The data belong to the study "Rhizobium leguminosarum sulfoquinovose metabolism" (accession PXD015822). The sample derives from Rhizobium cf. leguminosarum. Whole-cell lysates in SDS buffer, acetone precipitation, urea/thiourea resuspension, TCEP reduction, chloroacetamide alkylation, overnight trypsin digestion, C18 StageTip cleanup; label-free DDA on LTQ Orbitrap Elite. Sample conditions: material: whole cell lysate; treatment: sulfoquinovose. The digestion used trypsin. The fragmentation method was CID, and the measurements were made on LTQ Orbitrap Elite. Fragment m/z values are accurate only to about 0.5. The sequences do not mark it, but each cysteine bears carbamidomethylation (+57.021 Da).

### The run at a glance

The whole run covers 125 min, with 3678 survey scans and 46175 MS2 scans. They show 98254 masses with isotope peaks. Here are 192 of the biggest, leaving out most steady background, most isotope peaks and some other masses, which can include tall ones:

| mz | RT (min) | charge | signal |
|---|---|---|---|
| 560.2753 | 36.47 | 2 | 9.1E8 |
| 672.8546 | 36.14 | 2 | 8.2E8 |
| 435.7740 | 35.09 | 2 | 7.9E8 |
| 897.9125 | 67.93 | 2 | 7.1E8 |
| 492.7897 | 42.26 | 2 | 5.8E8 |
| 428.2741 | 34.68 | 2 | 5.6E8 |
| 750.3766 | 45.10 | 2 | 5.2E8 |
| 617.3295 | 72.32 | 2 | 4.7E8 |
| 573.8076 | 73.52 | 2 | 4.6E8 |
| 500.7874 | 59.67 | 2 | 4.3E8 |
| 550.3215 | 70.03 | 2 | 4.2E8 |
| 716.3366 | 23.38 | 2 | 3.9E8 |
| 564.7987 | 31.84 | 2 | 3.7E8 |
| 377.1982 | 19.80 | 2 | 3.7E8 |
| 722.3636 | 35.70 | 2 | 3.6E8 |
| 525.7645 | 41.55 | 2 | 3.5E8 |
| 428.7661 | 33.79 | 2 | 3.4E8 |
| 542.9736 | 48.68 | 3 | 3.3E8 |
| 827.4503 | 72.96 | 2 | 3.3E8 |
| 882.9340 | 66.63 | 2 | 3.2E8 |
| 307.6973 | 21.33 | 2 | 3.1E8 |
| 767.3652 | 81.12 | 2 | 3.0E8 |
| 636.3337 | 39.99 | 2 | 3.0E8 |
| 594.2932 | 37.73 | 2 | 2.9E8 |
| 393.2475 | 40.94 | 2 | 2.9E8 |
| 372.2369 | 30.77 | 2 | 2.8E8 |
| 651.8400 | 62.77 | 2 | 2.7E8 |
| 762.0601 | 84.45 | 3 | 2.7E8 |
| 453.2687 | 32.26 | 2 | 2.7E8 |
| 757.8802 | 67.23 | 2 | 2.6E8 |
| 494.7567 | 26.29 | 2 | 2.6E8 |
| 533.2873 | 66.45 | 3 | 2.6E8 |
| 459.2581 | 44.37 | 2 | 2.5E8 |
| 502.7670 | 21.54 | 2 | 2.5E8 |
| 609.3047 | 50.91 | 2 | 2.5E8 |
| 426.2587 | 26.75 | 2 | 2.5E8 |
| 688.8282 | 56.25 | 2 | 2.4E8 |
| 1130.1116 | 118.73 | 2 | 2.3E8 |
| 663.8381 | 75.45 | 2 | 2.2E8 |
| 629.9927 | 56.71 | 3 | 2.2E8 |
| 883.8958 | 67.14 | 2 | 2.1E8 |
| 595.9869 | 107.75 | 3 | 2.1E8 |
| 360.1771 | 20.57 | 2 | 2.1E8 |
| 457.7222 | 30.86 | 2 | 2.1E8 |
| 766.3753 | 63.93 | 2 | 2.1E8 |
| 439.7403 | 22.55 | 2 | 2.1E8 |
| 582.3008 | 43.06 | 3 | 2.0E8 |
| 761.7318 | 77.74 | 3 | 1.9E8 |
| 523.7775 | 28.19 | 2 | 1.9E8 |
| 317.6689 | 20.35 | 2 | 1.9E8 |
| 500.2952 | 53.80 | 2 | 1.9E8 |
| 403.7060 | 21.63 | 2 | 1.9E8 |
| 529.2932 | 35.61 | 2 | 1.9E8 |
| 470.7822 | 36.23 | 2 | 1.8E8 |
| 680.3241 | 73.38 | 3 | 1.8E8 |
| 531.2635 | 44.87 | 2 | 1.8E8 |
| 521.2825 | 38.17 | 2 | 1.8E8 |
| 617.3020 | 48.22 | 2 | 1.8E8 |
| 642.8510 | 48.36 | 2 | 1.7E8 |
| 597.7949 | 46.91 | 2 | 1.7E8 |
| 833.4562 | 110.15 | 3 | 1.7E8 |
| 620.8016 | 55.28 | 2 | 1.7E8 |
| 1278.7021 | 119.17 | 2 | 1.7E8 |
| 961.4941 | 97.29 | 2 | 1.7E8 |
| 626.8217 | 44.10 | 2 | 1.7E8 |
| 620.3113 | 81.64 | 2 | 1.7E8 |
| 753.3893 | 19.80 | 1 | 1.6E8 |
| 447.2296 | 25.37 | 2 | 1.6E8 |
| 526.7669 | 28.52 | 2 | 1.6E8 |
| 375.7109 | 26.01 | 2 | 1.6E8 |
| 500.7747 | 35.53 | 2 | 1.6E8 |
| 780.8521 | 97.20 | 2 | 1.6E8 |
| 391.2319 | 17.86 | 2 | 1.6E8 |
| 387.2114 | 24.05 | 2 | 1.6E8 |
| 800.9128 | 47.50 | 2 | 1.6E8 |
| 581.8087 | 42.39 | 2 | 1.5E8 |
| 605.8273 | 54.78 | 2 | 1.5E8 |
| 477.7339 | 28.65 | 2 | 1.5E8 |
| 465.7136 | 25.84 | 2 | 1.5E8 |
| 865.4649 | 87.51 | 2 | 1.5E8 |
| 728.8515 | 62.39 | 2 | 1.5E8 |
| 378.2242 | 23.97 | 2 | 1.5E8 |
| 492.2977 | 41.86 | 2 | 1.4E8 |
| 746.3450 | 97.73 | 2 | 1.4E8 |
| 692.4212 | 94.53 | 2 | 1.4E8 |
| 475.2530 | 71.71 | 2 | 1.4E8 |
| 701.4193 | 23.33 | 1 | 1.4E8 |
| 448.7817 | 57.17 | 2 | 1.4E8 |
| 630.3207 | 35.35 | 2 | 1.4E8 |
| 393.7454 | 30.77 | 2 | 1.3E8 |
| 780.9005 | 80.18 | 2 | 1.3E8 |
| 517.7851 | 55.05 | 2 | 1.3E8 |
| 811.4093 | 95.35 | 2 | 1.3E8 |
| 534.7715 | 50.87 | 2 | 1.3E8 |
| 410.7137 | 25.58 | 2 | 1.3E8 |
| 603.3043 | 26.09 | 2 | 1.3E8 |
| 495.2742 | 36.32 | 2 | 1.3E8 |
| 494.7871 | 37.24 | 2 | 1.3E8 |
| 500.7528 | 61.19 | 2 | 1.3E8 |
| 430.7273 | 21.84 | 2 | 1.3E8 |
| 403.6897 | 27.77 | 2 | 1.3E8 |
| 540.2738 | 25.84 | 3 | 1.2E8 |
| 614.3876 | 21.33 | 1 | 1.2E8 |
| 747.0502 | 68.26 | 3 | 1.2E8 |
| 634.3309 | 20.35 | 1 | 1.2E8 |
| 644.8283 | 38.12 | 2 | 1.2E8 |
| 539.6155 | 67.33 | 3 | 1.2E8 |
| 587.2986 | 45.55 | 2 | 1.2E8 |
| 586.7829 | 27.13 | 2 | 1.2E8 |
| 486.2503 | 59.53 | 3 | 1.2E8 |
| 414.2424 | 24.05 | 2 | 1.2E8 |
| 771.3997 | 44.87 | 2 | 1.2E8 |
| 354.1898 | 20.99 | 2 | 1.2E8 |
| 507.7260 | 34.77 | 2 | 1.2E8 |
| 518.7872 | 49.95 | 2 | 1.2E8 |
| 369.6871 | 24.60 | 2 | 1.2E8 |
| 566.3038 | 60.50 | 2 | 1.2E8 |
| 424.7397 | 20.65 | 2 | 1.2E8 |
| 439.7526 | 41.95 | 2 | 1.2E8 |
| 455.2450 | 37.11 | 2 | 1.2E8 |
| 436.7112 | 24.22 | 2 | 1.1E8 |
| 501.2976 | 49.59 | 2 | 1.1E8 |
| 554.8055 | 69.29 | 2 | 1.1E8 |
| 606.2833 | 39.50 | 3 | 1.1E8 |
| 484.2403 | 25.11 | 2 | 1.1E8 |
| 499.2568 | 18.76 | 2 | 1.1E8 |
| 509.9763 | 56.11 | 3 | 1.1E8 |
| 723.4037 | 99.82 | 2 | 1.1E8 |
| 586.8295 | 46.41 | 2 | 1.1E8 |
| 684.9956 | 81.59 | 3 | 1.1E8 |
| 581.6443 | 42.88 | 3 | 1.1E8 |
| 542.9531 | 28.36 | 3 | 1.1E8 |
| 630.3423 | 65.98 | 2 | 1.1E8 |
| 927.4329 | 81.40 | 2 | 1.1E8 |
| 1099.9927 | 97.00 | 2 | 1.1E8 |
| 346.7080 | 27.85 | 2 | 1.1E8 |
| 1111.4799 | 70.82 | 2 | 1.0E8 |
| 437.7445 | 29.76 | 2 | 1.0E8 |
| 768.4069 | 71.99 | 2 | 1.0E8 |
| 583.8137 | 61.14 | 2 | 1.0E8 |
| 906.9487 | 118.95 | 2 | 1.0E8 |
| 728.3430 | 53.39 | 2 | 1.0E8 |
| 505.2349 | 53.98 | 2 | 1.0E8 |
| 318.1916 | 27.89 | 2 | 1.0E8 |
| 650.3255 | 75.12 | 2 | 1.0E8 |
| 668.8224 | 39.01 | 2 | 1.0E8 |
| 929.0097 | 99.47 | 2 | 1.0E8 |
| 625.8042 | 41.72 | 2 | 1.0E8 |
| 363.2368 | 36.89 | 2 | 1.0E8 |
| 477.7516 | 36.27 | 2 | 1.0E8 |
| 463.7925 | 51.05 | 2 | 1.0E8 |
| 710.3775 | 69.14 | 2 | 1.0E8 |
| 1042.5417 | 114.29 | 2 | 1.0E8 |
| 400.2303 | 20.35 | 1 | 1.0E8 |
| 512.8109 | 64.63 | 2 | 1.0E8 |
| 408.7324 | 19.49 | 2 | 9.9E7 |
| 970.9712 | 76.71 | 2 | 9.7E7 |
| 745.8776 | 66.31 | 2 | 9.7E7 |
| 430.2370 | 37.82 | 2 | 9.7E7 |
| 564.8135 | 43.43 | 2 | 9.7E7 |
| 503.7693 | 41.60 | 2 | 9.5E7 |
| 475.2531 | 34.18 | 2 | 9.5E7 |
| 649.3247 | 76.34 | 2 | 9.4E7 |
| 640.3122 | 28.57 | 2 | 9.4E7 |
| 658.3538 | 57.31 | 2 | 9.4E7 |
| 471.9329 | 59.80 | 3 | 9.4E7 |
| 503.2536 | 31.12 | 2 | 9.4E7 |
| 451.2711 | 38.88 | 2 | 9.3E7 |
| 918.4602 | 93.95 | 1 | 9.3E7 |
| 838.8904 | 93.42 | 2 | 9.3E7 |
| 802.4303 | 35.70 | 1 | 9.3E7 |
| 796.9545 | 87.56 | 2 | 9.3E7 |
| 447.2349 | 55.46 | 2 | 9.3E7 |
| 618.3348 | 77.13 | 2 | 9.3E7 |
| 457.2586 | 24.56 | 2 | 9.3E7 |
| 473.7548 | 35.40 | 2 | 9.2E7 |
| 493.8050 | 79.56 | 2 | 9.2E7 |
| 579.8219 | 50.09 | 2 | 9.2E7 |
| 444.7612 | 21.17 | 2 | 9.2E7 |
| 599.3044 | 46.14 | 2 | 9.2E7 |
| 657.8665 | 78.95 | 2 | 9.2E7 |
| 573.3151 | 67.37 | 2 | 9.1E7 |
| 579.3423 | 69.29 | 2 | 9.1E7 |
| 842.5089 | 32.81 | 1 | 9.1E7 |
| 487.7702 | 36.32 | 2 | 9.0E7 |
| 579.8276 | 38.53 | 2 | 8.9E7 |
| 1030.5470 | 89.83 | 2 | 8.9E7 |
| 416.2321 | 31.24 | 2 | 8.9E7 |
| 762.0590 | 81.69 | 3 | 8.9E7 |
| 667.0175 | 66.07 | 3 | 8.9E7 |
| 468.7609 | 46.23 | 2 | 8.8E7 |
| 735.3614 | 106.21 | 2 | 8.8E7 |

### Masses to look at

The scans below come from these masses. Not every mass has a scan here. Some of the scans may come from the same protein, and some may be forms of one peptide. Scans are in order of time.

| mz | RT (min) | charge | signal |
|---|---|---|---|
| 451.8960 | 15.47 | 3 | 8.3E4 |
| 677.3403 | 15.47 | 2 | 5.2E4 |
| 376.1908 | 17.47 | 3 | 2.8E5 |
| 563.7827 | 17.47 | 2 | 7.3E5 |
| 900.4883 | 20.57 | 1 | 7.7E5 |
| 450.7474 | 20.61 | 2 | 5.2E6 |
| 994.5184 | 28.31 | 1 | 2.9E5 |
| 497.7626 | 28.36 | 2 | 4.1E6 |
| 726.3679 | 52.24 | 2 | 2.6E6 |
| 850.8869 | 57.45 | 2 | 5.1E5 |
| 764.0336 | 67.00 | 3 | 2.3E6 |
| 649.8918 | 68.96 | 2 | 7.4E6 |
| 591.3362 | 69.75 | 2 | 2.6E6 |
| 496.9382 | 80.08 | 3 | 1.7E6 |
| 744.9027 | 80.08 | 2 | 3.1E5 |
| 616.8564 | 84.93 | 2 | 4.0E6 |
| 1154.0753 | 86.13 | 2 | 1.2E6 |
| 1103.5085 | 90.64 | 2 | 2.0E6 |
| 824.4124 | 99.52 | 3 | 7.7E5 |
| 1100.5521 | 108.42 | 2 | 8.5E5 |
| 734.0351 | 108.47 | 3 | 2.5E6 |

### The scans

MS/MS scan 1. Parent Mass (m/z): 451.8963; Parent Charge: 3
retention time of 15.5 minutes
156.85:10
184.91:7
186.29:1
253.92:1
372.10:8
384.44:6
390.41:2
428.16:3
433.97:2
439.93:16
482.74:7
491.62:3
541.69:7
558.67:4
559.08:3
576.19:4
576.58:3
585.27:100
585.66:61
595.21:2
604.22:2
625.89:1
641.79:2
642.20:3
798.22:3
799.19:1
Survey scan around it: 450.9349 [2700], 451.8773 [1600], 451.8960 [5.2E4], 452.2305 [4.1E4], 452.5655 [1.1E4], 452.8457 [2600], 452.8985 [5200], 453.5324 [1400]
What each peak is: 585.27 [y10^2], 156.85 [a2], 372.10 [y3], 541.69 [y9^2], 642.20 [y11^2]
Suggested sequence: ALSTQHNDDPKK
Probability: 99%
From: a variant or close relative of 3-oxoacyl-[acyl-carrier-protein] synthase 2 (A4U53_09985, A0A179B7Z7, Rhizobium leguminosarum)

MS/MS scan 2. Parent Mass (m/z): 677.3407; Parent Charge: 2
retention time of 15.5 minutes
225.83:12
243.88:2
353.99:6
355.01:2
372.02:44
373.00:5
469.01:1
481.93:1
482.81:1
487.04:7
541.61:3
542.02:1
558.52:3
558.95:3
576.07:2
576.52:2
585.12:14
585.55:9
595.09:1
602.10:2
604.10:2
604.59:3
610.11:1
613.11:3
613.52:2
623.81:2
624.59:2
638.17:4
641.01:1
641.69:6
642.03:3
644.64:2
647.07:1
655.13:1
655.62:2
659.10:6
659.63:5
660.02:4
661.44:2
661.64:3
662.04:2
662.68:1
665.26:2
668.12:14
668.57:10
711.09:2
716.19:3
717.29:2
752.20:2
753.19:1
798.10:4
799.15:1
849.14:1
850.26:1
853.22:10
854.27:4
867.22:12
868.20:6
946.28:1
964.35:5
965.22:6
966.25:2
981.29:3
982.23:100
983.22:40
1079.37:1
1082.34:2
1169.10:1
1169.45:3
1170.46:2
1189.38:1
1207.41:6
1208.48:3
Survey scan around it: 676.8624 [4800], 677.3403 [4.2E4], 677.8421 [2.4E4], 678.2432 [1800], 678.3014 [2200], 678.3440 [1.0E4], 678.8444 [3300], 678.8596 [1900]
Same neutral mass as scan 1, in a different charge state and at about the same time. Shared peaks include scan 1's y3, y9^2 and y10^2.
What each peak is: 982.23 [b9], 372.02 [y3], 983.22 [b9 13C], 668.12 [parent-H2O^2], 867.22 [b8], 853.22 [y7], 585.55 [y10^2], 487.04 [y4], 353.99 [y3-H2O], 965.22 [b9-NH3], 868.20 [b8 13C], 1207.41 [b11], 641.69 [y11^2], 373.00 [b4], 854.27 [y7 13C], 638.17 [b6], 1208.48 [b11 13C], 716.19 [y6], 1169.45 [y10], 541.61 [y9^2], 981.29 [y8], 966.25 [b9-NH3 13C], 752.20 [b7], 1170.46 [y10 13C], 717.29 [y6 13C]
Suggested sequence: ALSTQHNDDPKK
Probability: 99%
From: a variant or close relative of 3-oxoacyl-[acyl-carrier-protein] synthase 2 (A4U53_09985, A0A179B7Z7, Rhizobium leguminosarum)

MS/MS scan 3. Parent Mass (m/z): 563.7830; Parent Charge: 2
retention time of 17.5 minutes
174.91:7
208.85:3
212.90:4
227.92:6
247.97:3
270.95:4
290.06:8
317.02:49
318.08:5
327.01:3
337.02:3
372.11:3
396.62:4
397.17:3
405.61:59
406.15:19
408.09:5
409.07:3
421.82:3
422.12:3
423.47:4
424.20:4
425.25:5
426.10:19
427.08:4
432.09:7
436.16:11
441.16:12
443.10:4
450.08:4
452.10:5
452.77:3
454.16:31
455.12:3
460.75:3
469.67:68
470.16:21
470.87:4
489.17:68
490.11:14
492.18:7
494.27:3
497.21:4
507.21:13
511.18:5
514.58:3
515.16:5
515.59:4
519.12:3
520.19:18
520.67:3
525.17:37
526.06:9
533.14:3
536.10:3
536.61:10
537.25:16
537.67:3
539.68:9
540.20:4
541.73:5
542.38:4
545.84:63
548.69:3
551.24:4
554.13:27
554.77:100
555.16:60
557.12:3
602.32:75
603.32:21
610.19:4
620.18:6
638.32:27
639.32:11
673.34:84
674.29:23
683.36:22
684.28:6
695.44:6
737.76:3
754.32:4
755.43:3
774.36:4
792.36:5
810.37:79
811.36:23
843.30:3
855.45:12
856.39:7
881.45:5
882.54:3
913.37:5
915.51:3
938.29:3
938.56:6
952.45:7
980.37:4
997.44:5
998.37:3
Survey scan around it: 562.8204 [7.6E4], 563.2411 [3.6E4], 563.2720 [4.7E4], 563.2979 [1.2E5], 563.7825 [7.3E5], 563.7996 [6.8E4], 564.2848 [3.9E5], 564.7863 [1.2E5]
What each peak is: 554.77 [parent-H2O^2], 673.34 [y7], 810.37 [y8], 602.32 [y6], 469.67 [y10^2], 489.17 [y5], 405.61 [y8^2 or b9^2], 317.02 [b4 or y3], 525.17 [b6], 454.16 [b5], 638.32 [b7], 811.36 [y8 13C], 674.29 [y7 13C], 603.32 [y6 13C], 426.10 [a5], 520.19 [y11^2], 490.11 [y5 13C], 507.21 [b6-H2O], 441.16 [y9^2 or b10^2], 639.32 [b7 13C], 436.16 [b5-H2O], 526.06 [b6 13C], 952.45 [b11], 695.44 [b8], 620.18 [b7-H2O], 497.21 [a6], 455.12 [b5 13C]
Suggested sequence: STGAHAIGDAAR
Probability: 99%
From: 3-oxoacyl-[acyl-carrier-protein] synthase 2 (A4U53_09985, A0A179B7Z7, Rhizobium leguminosarum)

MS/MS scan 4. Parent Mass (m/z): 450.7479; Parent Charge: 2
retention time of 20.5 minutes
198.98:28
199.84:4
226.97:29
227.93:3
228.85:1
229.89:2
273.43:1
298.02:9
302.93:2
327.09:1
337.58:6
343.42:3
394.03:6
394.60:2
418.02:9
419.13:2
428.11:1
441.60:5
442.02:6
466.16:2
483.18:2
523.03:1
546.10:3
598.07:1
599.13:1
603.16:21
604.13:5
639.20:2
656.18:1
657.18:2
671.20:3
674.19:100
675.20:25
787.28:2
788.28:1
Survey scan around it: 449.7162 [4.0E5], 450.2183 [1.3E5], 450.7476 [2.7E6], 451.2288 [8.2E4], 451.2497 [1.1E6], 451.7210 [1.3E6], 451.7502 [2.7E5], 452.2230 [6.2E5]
What each peak is: 674.19 [y7], 226.97 [b2], 198.98 [a2], 675.20 [y7 13C], 603.16 [y6], 418.02 [y4], 298.02 [b3], 394.03 [y8^2], 337.58 [y7^2], 441.60 [parent-H2O^2], 604.13 [y6 13C], 546.10 [y5], 787.28 [y8], 302.93 [y3], 483.18 [b5], 466.16 [b5-NH3], 419.13 [y4 13C], 788.28 [y8 13C]
Suggested sequence: LLAGQN[Deamidated]GAR
Probability: 98%
From: 3-oxoacyl-[acyl-carrier-protein] synthase 2 (A4U53_09985, A0A179B7Z7, Rhizobium leguminosarum)

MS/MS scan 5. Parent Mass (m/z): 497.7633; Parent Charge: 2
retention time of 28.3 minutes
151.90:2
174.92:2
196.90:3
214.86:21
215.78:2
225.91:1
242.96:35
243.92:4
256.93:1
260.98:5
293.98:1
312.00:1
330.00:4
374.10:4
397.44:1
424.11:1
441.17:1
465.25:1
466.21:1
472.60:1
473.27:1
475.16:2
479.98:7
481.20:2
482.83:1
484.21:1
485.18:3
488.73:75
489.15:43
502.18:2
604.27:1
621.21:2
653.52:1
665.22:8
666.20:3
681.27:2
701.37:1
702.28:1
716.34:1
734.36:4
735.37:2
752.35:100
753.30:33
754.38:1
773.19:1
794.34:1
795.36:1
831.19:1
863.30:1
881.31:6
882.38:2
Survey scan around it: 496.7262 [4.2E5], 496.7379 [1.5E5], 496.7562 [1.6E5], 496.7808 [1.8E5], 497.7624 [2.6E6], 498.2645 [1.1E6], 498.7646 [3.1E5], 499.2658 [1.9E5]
What each peak is: 752.35 [y7], 488.73 [parent-H2O^2], 242.96 [b2], 753.30 [y7 13C], 214.86 [a2], 665.22 [y6], 881.31 [y8], 260.98 [y3], 374.10 [y4], 330.00 [b3], 666.20 [y6 13C], 485.18 [y5-NH3], 882.38 [y8 13C], 475.16 [b4-H2O]
Suggested sequence: LESYQLGGK
Probability: 99%
From: prephenate dehydratase (BMW22_21285, A0A1L3ZE03, Rhizobium leguminosarum)

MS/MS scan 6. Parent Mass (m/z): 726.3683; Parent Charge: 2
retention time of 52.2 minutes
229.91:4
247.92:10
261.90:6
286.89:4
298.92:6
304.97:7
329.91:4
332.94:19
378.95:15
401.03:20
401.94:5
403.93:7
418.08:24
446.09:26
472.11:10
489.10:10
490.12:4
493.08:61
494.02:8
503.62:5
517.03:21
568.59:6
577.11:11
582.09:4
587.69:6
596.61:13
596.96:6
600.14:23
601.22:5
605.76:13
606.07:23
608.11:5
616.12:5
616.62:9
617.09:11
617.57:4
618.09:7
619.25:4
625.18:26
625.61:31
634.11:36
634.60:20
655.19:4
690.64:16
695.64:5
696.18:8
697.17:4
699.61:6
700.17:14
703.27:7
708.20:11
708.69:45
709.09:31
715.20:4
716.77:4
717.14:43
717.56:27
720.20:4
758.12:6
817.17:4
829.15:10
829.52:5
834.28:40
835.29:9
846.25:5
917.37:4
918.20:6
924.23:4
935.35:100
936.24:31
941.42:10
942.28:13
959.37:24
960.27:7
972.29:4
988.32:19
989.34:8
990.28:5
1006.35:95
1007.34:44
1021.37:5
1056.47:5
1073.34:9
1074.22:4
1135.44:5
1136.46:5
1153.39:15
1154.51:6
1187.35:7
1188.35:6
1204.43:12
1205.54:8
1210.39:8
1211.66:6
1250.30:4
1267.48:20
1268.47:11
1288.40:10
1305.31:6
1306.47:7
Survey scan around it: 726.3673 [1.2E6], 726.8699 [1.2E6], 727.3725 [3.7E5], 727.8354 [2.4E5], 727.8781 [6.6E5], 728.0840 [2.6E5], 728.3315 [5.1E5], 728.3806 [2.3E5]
What each peak is: 935.35 [y8], 1006.35 [y9], 493.08 [y4], 1007.34 [y9 13C], 717.14 [parent-H2O^2], 834.28 [y7], 634.11 [y12^2], 936.24 [y8 13C], 625.18 [y12-H2O^2], 446.09 [b5], 959.37 [b10], 418.08 [a5], 600.14 [b7-H2O], 517.03 [b6], 1267.48 [y12], 988.32 [y9-H2O], 690.64 [y13^2], 378.95 [y3], 1153.39 [y10], 605.76 [y11^2], 942.28 [b10-NH3], 1204.43 [b12], 577.11 [y10^2], 1268.47 [y12 13C], 1288.40 [b13-NH3], 489.10 [a6], 247.92 [y2], 941.42 [b10-H2O], 835.29 [y7 13C], 1073.34 [b11], 494.02 [y4 13C], 1205.54 [b12 13C], 1210.39 [y11], 1187.35 [b12-NH3], 960.27 [b10 13C], 703.27 [y6-NH3], 298.92 [b4], 1154.51 [y10 13C], 1188.35 [b12-NH3 13C], 918.20 [y8-NH3], 503.62 [y9^2], 846.25 [b9], 1056.47 [b11-NH3], 1136.46 [y10-NH3], 601.22 [b7-H2O 13C], 1135.44 [y10-H2O], 720.20 [y6], 1074.22 [b11 13C], 817.17 [y7-NH3], 715.20 [b8-NH3], 917.37 [y8-H2O]
Suggested sequence: ALGGFATNNINMTK
Probability: 99%
From: prephenate dehydratase (BMW22_21285, A0A1L3ZE03, Rhizobium leguminosarum)

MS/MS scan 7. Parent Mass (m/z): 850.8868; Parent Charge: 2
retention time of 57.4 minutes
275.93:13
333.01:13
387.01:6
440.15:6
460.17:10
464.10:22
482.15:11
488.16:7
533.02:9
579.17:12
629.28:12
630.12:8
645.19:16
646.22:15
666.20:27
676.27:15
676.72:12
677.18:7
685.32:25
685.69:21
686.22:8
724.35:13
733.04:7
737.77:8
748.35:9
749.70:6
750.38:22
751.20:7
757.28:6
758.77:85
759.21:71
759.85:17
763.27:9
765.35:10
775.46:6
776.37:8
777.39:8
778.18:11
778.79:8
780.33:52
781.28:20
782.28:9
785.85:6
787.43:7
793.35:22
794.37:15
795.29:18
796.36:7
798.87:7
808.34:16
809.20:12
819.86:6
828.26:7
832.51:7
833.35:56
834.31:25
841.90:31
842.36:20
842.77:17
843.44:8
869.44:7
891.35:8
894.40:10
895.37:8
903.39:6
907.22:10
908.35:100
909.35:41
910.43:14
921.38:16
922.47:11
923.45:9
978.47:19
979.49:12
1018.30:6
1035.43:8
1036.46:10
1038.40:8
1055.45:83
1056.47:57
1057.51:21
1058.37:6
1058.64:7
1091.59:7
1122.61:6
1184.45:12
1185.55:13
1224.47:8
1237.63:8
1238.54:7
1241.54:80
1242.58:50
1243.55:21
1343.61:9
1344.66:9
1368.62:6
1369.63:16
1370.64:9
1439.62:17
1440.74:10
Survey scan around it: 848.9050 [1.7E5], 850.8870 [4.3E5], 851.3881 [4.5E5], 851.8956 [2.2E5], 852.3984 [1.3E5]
What each peak is: 908.35 [y9], 758.77 [y14^2], 1055.45 [y10], 1241.54 [y12], 1056.47 [y10 13C], 833.35 [b8-NH3 or y8-H2O], 780.33 [y7], 1242.58 [y12 13C], 909.35 [y9 13C], 841.90 [parent-H2O^2], 666.20 [y6], 685.32 [y13^2], 793.35 [b7], 464.10 [y4], 781.28 [y7 13C], 1439.62 [b14], 921.38 [b9], 1369.63 [y13], 1184.45 [y11], 629.28 [b6-NH3], 579.17 [y5], 922.47 [b9 13C], 765.35 [a7], 460.17 [b4], 1440.74 [b14 13C], 763.27 [y7-NH3], 1370.64 [y13 13C], 891.35 [y9-NH3], 1035.43 [b10], 776.37 [b7-NH3], 1224.47 [y12-NH3], 1237.63 [b12], 1038.40 [y10-NH3], 832.51 [b8-H2O], 1238.54 [b12 13C], 1368.62 [b13], 903.39 [b9-H2O], 1122.61 [b11], 775.46 [b7-H2O]
Suggested sequence: IAFQGEFGANSDMASR
Probability: 99%
From: prephenate dehydratase (BMW22_21285, A0A1L3ZE03, Rhizobium leguminosarum)

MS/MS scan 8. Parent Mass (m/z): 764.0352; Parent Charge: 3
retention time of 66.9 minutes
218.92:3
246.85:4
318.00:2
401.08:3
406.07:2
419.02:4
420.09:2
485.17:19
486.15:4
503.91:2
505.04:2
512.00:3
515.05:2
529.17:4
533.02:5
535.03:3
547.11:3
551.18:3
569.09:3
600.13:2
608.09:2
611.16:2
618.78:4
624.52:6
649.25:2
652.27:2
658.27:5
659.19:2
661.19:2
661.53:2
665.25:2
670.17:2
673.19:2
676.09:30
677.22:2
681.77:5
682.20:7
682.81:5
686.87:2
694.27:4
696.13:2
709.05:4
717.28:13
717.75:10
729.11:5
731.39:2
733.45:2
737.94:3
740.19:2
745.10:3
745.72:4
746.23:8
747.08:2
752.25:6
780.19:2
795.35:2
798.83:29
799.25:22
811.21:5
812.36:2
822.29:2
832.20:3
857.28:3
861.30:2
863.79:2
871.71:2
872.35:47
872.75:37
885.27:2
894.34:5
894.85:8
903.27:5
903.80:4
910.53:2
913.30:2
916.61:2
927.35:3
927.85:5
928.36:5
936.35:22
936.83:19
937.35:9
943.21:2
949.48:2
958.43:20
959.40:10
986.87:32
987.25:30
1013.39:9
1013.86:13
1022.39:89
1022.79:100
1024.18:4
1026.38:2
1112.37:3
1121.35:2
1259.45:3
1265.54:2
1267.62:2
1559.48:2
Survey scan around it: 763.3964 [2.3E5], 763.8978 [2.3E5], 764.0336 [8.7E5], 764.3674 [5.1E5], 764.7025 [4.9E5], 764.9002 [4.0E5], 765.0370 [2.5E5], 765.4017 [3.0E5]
What each peak is: 1022.79 [y18^2], 872.35 [y15^2], 986.87 [y17^2], 798.83 [y14^2], 936.35 [y16^2], 485.17 [y4], 717.28 [y13^2], 1013.39 [y18-H2O^2], 624.52 [y11^2], 928.36 [b8], 694.27 [b6], 486.15 [y4 13C], 857.28 [b7]
Suggested sequence: FVATQFYADIEGHPNDPNVR
Probability: 99%
From: prephenate dehydratase (BMW22_21285, A0A1L3ZE03, Rhizobium leguminosarum)

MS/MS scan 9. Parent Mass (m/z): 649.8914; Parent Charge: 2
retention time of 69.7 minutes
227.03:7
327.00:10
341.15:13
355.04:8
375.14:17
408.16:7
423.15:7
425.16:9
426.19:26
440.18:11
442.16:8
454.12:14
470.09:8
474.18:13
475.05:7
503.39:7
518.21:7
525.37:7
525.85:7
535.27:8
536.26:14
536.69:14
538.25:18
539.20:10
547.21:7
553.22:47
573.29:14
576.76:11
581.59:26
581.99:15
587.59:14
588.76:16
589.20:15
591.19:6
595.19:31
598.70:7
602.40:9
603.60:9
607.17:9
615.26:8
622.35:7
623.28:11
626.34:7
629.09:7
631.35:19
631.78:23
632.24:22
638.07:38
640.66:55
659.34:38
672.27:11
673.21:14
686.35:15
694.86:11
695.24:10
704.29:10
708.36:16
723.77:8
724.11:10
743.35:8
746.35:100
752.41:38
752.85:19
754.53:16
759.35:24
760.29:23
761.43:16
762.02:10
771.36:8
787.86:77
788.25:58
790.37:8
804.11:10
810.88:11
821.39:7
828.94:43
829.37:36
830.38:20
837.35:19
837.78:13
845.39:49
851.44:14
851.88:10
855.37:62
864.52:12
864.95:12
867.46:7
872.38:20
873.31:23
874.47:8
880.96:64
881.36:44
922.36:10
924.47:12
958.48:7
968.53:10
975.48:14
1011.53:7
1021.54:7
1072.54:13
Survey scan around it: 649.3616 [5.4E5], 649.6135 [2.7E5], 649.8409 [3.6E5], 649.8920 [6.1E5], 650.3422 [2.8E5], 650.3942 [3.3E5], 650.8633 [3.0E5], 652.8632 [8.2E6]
What each peak is: 746.35 [y7], 640.66 [parent-H2O^2], 845.39 [y8], 553.22 [b5], 659.34 [y6], 426.19 [a4], 375.14 [y3], 536.26 [b5-NH3], 454.12 [b4], 1072.54 [y10], 341.15 [b3], 474.18 [y4], 924.47 [b9], 623.28 [b6-NH3], 602.40 [y5], 535.27 [b5-H2O], 958.48 [y9], 227.03 [b2], 622.35 [b6-H2O], 423.15 [y8^2], 1011.53 [b10], 525.37 [a5]
Suggested sequence: LINLVSGQVSIR
Probability: 99%
From: 3-oxoacyl-[acyl-carrier-protein] synthase 2 (A4U53_09985, A0A179B7Z7, Rhizobium leguminosarum)

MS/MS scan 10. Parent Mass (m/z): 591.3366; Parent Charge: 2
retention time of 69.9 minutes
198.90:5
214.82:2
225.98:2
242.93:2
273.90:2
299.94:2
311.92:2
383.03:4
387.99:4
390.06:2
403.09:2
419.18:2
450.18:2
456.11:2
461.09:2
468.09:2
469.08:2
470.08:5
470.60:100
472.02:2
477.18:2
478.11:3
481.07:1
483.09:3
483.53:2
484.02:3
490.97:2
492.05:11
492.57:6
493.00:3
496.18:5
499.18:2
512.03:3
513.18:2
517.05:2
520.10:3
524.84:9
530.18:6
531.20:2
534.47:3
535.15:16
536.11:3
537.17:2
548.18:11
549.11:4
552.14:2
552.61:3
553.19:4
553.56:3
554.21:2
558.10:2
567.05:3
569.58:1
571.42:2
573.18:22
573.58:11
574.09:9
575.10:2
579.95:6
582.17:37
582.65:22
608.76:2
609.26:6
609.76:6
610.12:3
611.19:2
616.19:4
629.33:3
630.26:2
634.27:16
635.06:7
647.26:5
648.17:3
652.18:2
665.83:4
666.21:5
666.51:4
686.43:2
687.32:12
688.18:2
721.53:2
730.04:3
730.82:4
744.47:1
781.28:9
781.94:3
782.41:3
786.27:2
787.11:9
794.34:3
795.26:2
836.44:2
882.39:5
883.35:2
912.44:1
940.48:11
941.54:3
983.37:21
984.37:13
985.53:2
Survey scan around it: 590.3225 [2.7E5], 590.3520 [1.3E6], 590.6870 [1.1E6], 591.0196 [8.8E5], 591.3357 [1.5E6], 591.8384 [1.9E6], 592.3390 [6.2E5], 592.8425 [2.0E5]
What each peak is: 582.17 [parent-H2O^2], 983.37 [y8], 535.15 [y4], 634.27 [y5], 984.37 [y8 13C], 548.18 [b5], 492.05 [y8^2], 781.28 [y6], 530.18 [b5-H2O], 647.26 [b6], 882.39 [y7], 549.11 [b5 13C], 383.03 [b4-H2O], 616.19 [y5-H2O], 629.33 [b6-H2O], 794.34 [b7], 536.11 [y4 13C], 883.35 [y7 13C], 531.20 [b5-H2O 13C], 795.26 [b7 13C]
Suggested sequence: VVTTFVFNVR
Probability: 99%
From: prephenate dehydratase (BMW22_21285, A0A1L3ZE03, Rhizobium leguminosarum)

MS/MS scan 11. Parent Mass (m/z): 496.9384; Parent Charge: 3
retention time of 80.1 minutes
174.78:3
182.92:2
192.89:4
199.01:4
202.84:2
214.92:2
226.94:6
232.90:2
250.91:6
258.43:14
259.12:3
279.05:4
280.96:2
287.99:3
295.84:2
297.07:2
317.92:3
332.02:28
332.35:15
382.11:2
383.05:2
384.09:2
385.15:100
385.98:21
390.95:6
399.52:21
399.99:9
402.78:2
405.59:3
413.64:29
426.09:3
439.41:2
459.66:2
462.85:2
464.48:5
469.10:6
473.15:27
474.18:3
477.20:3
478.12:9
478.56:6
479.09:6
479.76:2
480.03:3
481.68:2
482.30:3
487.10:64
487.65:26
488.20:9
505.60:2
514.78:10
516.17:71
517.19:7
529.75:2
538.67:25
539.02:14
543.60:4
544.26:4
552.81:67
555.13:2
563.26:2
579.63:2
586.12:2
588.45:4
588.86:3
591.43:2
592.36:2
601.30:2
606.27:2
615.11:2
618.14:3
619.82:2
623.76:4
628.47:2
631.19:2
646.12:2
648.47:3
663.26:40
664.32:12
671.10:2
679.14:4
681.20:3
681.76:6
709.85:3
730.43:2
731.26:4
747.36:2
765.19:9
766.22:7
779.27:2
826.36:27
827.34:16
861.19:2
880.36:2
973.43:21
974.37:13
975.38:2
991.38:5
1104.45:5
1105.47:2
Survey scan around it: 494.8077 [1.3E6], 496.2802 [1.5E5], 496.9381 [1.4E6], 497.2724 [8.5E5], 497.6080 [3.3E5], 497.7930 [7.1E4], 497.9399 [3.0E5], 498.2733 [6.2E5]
What each peak is: 385.15 [y3], 516.17 [y4], 552.81 [b9^2], 487.10 [b8^2], 663.26 [y5 or b6], 413.64 [y6^2 or b7^2], 332.02 [b6^2 or y5^2], 826.36 [y6 or b7], 385.98 [y3 13C], 973.43 [b8], 974.37 [b8 13C], 478.12 [y7^2 or b8-H2O^2], 517.19 [y4 13C], 1104.45 [b9], 477.20 [b4], 563.26 [y9^2], 1105.47 [b9 13C], 619.82 [y10^2]
Suggested sequence: LHIIGEYFMPIR
Probability: 99%
From: prephenate dehydratase (BMW22_21285, A0A1L3ZE03, Rhizobium leguminosarum)

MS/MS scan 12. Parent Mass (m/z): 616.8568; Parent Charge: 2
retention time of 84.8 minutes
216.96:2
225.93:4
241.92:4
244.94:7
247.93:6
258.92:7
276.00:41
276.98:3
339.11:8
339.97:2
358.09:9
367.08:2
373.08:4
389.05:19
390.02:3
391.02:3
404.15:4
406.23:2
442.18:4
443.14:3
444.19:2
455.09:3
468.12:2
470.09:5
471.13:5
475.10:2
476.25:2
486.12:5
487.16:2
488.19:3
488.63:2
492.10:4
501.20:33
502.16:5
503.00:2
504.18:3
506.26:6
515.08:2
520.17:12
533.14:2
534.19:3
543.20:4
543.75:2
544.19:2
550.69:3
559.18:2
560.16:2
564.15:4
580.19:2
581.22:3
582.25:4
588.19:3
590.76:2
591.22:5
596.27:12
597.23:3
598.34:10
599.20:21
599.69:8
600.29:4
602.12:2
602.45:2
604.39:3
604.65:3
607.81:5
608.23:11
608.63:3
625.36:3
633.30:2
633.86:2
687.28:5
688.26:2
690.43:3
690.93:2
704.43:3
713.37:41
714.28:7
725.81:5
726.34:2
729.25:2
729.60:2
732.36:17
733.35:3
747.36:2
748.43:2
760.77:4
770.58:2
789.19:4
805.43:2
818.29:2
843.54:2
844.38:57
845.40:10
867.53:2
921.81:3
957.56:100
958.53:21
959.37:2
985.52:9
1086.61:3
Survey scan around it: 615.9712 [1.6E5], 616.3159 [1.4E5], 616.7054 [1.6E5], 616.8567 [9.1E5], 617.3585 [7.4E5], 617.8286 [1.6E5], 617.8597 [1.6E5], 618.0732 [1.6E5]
What each peak is: 957.56 [y9], 844.38 [y8], 276.00 [b2], 713.37 [y7], 501.20 [y5], 958.53 [y9 13C], 389.05 [b3], 732.36 [b6], 520.17 [b4], 596.27 [y6-H2O], 845.40 [y8 13C], 985.52 [b9], 404.15 [y4], 1086.61 [b10], 390.02 [b3 13C], 733.35 [b6 13C]
Suggested sequence: FQLMVLPGVTK
Probability: 99%
From: prephenate dehydratase (BMW22_21285, A0A1L3ZE03, Rhizobium leguminosarum)

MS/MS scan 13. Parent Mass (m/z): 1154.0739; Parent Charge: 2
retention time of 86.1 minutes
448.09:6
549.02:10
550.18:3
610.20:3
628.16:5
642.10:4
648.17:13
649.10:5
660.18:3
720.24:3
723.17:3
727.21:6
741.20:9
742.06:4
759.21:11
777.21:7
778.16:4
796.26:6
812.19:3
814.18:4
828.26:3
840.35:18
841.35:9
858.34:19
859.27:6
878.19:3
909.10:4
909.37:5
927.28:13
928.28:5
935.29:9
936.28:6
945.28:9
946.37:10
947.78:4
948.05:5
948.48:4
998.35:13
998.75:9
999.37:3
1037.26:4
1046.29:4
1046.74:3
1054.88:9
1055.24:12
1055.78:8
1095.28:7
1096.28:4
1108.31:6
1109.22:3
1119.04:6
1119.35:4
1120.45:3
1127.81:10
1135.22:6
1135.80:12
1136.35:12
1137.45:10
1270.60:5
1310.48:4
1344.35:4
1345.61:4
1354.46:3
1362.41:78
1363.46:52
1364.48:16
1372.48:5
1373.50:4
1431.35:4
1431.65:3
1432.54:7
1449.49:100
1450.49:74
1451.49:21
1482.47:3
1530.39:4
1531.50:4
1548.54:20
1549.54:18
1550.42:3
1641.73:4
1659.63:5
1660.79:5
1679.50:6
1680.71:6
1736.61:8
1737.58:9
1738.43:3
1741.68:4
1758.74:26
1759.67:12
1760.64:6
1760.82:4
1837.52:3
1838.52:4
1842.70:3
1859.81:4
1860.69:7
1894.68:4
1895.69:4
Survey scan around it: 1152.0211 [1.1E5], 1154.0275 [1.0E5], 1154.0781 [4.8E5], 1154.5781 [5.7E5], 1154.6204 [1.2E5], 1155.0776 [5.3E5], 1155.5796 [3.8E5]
What each peak is: 1449.49 [y13], 1362.41 [y12], 1450.49 [y13 13C], 1363.46 [y12 13C], 1758.74 [b18], 1548.54 [y14], 858.34 [b9], 1549.54 [y14 13C], 840.35 [b9-H2O or y15^2], 927.28 [b10-H2O], 998.35 [y19^2], 648.17 [y5], 1055.24 [y20^2], 1759.67 [b18 13C], 759.21 [b8], 549.02 [y4], 741.20 [b8-H2O], 945.28 [b10], 935.29 [y8], 1737.58 [y16 13C], 1736.61 [y16], 1432.54 [y13-NH3], 1095.28 [y9], 777.21 [y6], 859.27 [b9 13C], 1135.22 [y10-NH3], 936.28 [y8 13C], 448.09 [y3], 1660.79 [b17 13C], 1659.63 [b17], 1372.48 [b14], 628.16 [b7], 649.10 [y5 13C], 1096.28 [y9 13C], 1894.68 [y18], 1895.69 [y18 13C], 1373.50 [b14 13C], 742.06 [b8-H2O 13C], 1859.81 [b19], 947.78 [y18^2], 1531.50 [y14-NH3], 778.16 [y6 13C], 878.19 [y7], 1354.46 [b14-H2O], 610.20 [b7-H2O], 550.18 [y4 13C]
Suggested sequence: VVITGTGMVSPLGCGTEVTWSR
Probability: 99%
From: 3-oxoacyl-[acyl-carrier-protein] synthase 2 (A4U53_09985, A0A179B7Z7, Rhizobium leguminosarum)

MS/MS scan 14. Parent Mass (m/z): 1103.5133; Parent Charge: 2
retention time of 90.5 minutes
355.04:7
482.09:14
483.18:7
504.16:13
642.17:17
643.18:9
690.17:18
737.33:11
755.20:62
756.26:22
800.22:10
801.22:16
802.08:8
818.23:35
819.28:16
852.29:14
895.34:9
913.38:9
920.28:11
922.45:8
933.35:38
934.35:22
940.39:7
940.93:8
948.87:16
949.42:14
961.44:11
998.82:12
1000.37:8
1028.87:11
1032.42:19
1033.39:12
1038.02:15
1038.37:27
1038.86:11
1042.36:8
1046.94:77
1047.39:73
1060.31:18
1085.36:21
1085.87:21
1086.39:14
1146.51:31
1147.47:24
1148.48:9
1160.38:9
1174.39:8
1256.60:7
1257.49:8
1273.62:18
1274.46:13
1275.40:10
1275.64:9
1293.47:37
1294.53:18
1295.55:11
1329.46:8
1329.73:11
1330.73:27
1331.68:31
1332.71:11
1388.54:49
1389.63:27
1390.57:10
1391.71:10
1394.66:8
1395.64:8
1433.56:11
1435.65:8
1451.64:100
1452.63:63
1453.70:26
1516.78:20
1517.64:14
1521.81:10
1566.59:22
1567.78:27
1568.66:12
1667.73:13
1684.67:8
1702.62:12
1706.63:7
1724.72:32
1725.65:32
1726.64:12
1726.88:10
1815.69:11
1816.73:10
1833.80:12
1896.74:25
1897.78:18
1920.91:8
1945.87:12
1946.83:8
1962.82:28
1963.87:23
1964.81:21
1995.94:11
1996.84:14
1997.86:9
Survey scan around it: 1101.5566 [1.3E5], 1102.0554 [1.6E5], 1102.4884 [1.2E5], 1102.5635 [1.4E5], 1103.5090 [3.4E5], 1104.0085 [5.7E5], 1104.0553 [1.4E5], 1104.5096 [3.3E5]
What each peak is: 1451.64 [y12], 1046.94 [y19^2], 1452.63 [y12 13C], 755.20 [b8], 1388.54 [b14], 933.35 [y7], 1293.47 [y10], 818.23 [y6], 1725.65 [y15 13C], 1724.72 [y15], 1146.51 [y9], 1962.82 [b18], 1389.63 [b14 13C], 1896.74 [y17], 1147.47 [y9 13C], 1963.87 [b18 13C], 756.26 [b8 13C], 934.35 [y7 13C], 1566.59 [y13], 1516.78 [b15], 1032.42 [y8], 1294.53 [y10 13C], 1273.62 [b13], 1060.31 [b11], 690.17 [y5], 1897.78 [y17 13C], 819.28 [y6 13C], 948.87 [y17^2], 1996.84 [y18 13C], 482.09 [b5], 1517.64 [b15 13C], 1667.73 [y14], 1274.46 [b13 13C], 504.16 [y4], 1702.62 [b16], 1833.80 [b17], 1033.39 [y8 13C], 1433.56 [y12-H2O], 737.33 [b8-H2O], 1815.69 [b17-H2O], 1995.94 [y18], 913.38 [b10], 895.34 [b10-H2O], 1684.67 [b16-H2O], 1395.64 [y11 13C], 1174.39 [b12], 1042.36 [b11-H2O], 1394.66 [y11], 1706.63 [y15-H2O], 355.04 [y3-H2O], 1256.60 [b13-NH3]
Suggested sequence: IPVGDGTDGTFNVDQWMEPK
Probability: 99%
From: a variant or close relative of 3-oxoacyl-[acyl-carrier-protein] synthase 2 (A4U53_09985, A0A179B7Z7, Rhizobium leguminosarum)

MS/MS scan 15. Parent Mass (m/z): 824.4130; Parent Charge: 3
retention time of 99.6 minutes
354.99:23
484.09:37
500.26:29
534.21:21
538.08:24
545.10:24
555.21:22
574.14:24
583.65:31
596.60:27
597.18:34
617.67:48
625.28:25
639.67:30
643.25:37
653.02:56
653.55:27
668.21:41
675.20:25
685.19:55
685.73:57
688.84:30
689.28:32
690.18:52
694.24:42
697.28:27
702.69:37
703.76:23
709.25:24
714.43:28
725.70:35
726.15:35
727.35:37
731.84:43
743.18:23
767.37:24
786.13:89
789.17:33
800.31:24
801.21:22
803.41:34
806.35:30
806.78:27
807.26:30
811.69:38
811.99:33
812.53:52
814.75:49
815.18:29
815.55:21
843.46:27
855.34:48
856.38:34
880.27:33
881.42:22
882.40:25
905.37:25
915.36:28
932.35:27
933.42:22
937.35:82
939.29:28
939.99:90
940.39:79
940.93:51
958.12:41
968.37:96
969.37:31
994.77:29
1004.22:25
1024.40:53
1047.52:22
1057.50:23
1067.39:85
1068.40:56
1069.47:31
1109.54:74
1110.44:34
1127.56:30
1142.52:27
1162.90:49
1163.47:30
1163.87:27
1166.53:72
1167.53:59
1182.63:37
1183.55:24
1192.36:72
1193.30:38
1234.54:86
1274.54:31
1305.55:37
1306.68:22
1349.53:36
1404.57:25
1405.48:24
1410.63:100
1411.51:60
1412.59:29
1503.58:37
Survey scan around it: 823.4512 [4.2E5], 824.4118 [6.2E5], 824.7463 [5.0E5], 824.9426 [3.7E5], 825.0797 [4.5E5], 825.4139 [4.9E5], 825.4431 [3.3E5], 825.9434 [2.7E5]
What each peak is: 968.37 [y8], 1067.39 [y9], 1166.53 [y10], 1192.36 [b12], 1167.53 [y10 13C], 1068.40 [y9 13C], 690.18 [b6], 1162.90 [b22^2], 855.34 [y7], 1193.30 [b12 13C], 1305.55 [b13], 484.09 [y4], 702.69 [b14^2], 1503.58 [b15], 726.15 [y6], 597.18 [y5], 856.38 [y7 13C], 969.37 [y8 13C], 1127.56 [b21^2], 994.77 [b19^2], 653.55 [b13^2], 596.60 [b12^2], 882.40 [y17-H2O^2], 1404.57 [b14], 709.25 [y6-NH3], 800.31 [b16-NH3^2 or b16-H2O^2], 1405.48 [b14 13C], 574.14 [b5-NH3], 354.99 [y3], 1306.68 [b13 13C], 534.21 [y9^2]
Suggested sequence: DRDGFVMGEGAGIVVLEELEHAK
Probability: 99%
From: 3-oxoacyl-[acyl-carrier-protein] synthase 2 (A4U53_09985, A0A179B7Z7, Rhizobium leguminosarum)

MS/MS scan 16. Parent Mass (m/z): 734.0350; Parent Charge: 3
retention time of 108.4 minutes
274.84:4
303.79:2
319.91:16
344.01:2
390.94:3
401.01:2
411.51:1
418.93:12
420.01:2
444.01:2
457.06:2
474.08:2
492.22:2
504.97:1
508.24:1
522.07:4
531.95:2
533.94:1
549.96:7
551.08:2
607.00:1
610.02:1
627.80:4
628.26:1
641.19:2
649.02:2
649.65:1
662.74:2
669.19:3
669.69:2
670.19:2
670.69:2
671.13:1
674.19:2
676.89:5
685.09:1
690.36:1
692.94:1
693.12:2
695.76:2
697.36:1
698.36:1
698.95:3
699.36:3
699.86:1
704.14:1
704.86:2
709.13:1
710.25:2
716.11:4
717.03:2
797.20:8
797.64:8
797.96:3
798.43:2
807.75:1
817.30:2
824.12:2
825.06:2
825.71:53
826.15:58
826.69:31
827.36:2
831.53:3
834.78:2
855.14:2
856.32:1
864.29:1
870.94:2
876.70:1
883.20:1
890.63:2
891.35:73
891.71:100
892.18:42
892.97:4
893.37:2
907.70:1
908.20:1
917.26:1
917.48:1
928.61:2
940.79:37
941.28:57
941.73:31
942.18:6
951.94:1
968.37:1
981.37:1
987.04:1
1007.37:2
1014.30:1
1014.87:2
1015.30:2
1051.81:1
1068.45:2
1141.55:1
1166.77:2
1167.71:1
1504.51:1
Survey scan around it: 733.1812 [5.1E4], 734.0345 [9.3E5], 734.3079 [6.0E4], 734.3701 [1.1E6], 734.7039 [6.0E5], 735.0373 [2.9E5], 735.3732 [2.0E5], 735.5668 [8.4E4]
What each peak is: 891.71 [y17^2], 826.15 [y16^2], 941.28 [y18^2], 319.91 [b3], 418.93 [b4], 797.64 [y15^2], 549.96 [b5], 522.07 [a5], 627.80 [y18^3], 669.19 [y12^2], 390.94 [a4], 551.08 [b5 13C], 401.01 [b4-H2O], 855.14 [y7], 420.01 [b4 13C], 856.32 [y7 13C]
Suggested sequence: DGFVMGEGAGIVVLEELEHAK
Probability: 99%
From: 3-oxoacyl-[acyl-carrier-protein] synthase 2 (A4U53_09985, A0A179B7Z7, Rhizobium leguminosarum)

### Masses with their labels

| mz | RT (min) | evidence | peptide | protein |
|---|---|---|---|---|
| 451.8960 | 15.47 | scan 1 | ALSTQHNDDPKK | a variant or close relative of 3-oxoacyl-[acyl-carrier-protein] synthase 2 (A0A179B7Z7) |
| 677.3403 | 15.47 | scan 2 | ALSTQHNDDPKK | a variant or close relative of 3-oxoacyl-[acyl-carrier-protein] synthase 2 (A0A179B7Z7) |
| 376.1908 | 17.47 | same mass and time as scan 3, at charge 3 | STGAHAIGDAAR | 3-oxoacyl-[acyl-carrier-protein] synthase 2 (A0A179B7Z7) |
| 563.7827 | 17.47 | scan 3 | STGAHAIGDAAR | 3-oxoacyl-[acyl-carrier-protein] synthase 2 (A0A179B7Z7) |
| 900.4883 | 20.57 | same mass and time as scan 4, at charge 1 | LLAGQN[Deamidated]GAR | 3-oxoacyl-[acyl-carrier-protein] synthase 2 (A0A179B7Z7) |
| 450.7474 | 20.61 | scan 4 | LLAGQN[Deamidated]GAR | 3-oxoacyl-[acyl-carrier-protein] synthase 2 (A0A179B7Z7) |
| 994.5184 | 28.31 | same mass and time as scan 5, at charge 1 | LESYQLGGK | prephenate dehydratase (A0A1L3ZE03) |
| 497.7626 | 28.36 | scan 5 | LESYQLGGK | prephenate dehydratase (A0A1L3ZE03) |
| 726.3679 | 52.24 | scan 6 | ALGGFATNNINMTK | prephenate dehydratase (A0A1L3ZE03) |
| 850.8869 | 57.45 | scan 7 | IAFQGEFGANSDMASR | prephenate dehydratase (A0A1L3ZE03) |
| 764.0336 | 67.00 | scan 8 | FVATQFYADIEGHPNDPNVR | prephenate dehydratase (A0A1L3ZE03) |
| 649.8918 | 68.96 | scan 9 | LINLVSGQVSIR | 3-oxoacyl-[acyl-carrier-protein] synthase 2 (A0A179B7Z7) |
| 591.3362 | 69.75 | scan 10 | VVTTFVFNVR | prephenate dehydratase (A0A1L3ZE03) |
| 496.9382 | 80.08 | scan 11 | LHIIGEYFMPIR | prephenate dehydratase (A0A1L3ZE03) |
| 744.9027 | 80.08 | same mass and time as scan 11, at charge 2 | LHIIGEYFMPIR | prephenate dehydratase (A0A1L3ZE03) |
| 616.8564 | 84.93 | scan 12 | FQLMVLPGVTK | prephenate dehydratase (A0A1L3ZE03) |
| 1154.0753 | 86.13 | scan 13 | VVITGTGMVSPLGCGTEVTWSR | 3-oxoacyl-[acyl-carrier-protein] synthase 2 (A0A179B7Z7) |
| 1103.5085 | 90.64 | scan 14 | IPVGDGTDGTFNVDQWMEPK | a variant or close relative of 3-oxoacyl-[acyl-carrier-protein] synthase 2 (A0A179B7Z7) |
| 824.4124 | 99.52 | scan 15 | DRDGFVMGEGAGIVVLEELEHAK | 3-oxoacyl-[acyl-carrier-protein] synthase 2 (A0A179B7Z7) |
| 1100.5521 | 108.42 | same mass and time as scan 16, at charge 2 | DGFVMGEGAGIVVLEELEHAK | 3-oxoacyl-[acyl-carrier-protein] synthase 2 (A0A179B7Z7) |
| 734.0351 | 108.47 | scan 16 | DGFVMGEGAGIVVLEELEHAK | 3-oxoacyl-[acyl-carrier-protein] synthase 2 (A0A179B7Z7) |

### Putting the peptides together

- Scans 1, 2, 3, 4, 9, 13, 14, 15 and 16: 8 peptides of 3-oxoacyl-[acyl-carrier-protein] synthase 2 (A4U53_09985, A0A179B7Z7, Rhizobium leguminosarum) or of its close relatives.
- Scans 5, 6, 7, 8, 10, 11 and 12: 7 peptides of prephenate dehydratase (BMW22_21285, A0A1L3ZE03, Rhizobium leguminosarum). These scans cover residues 8-23, 76-98, 196-205 and 214-256 of its 284 residues.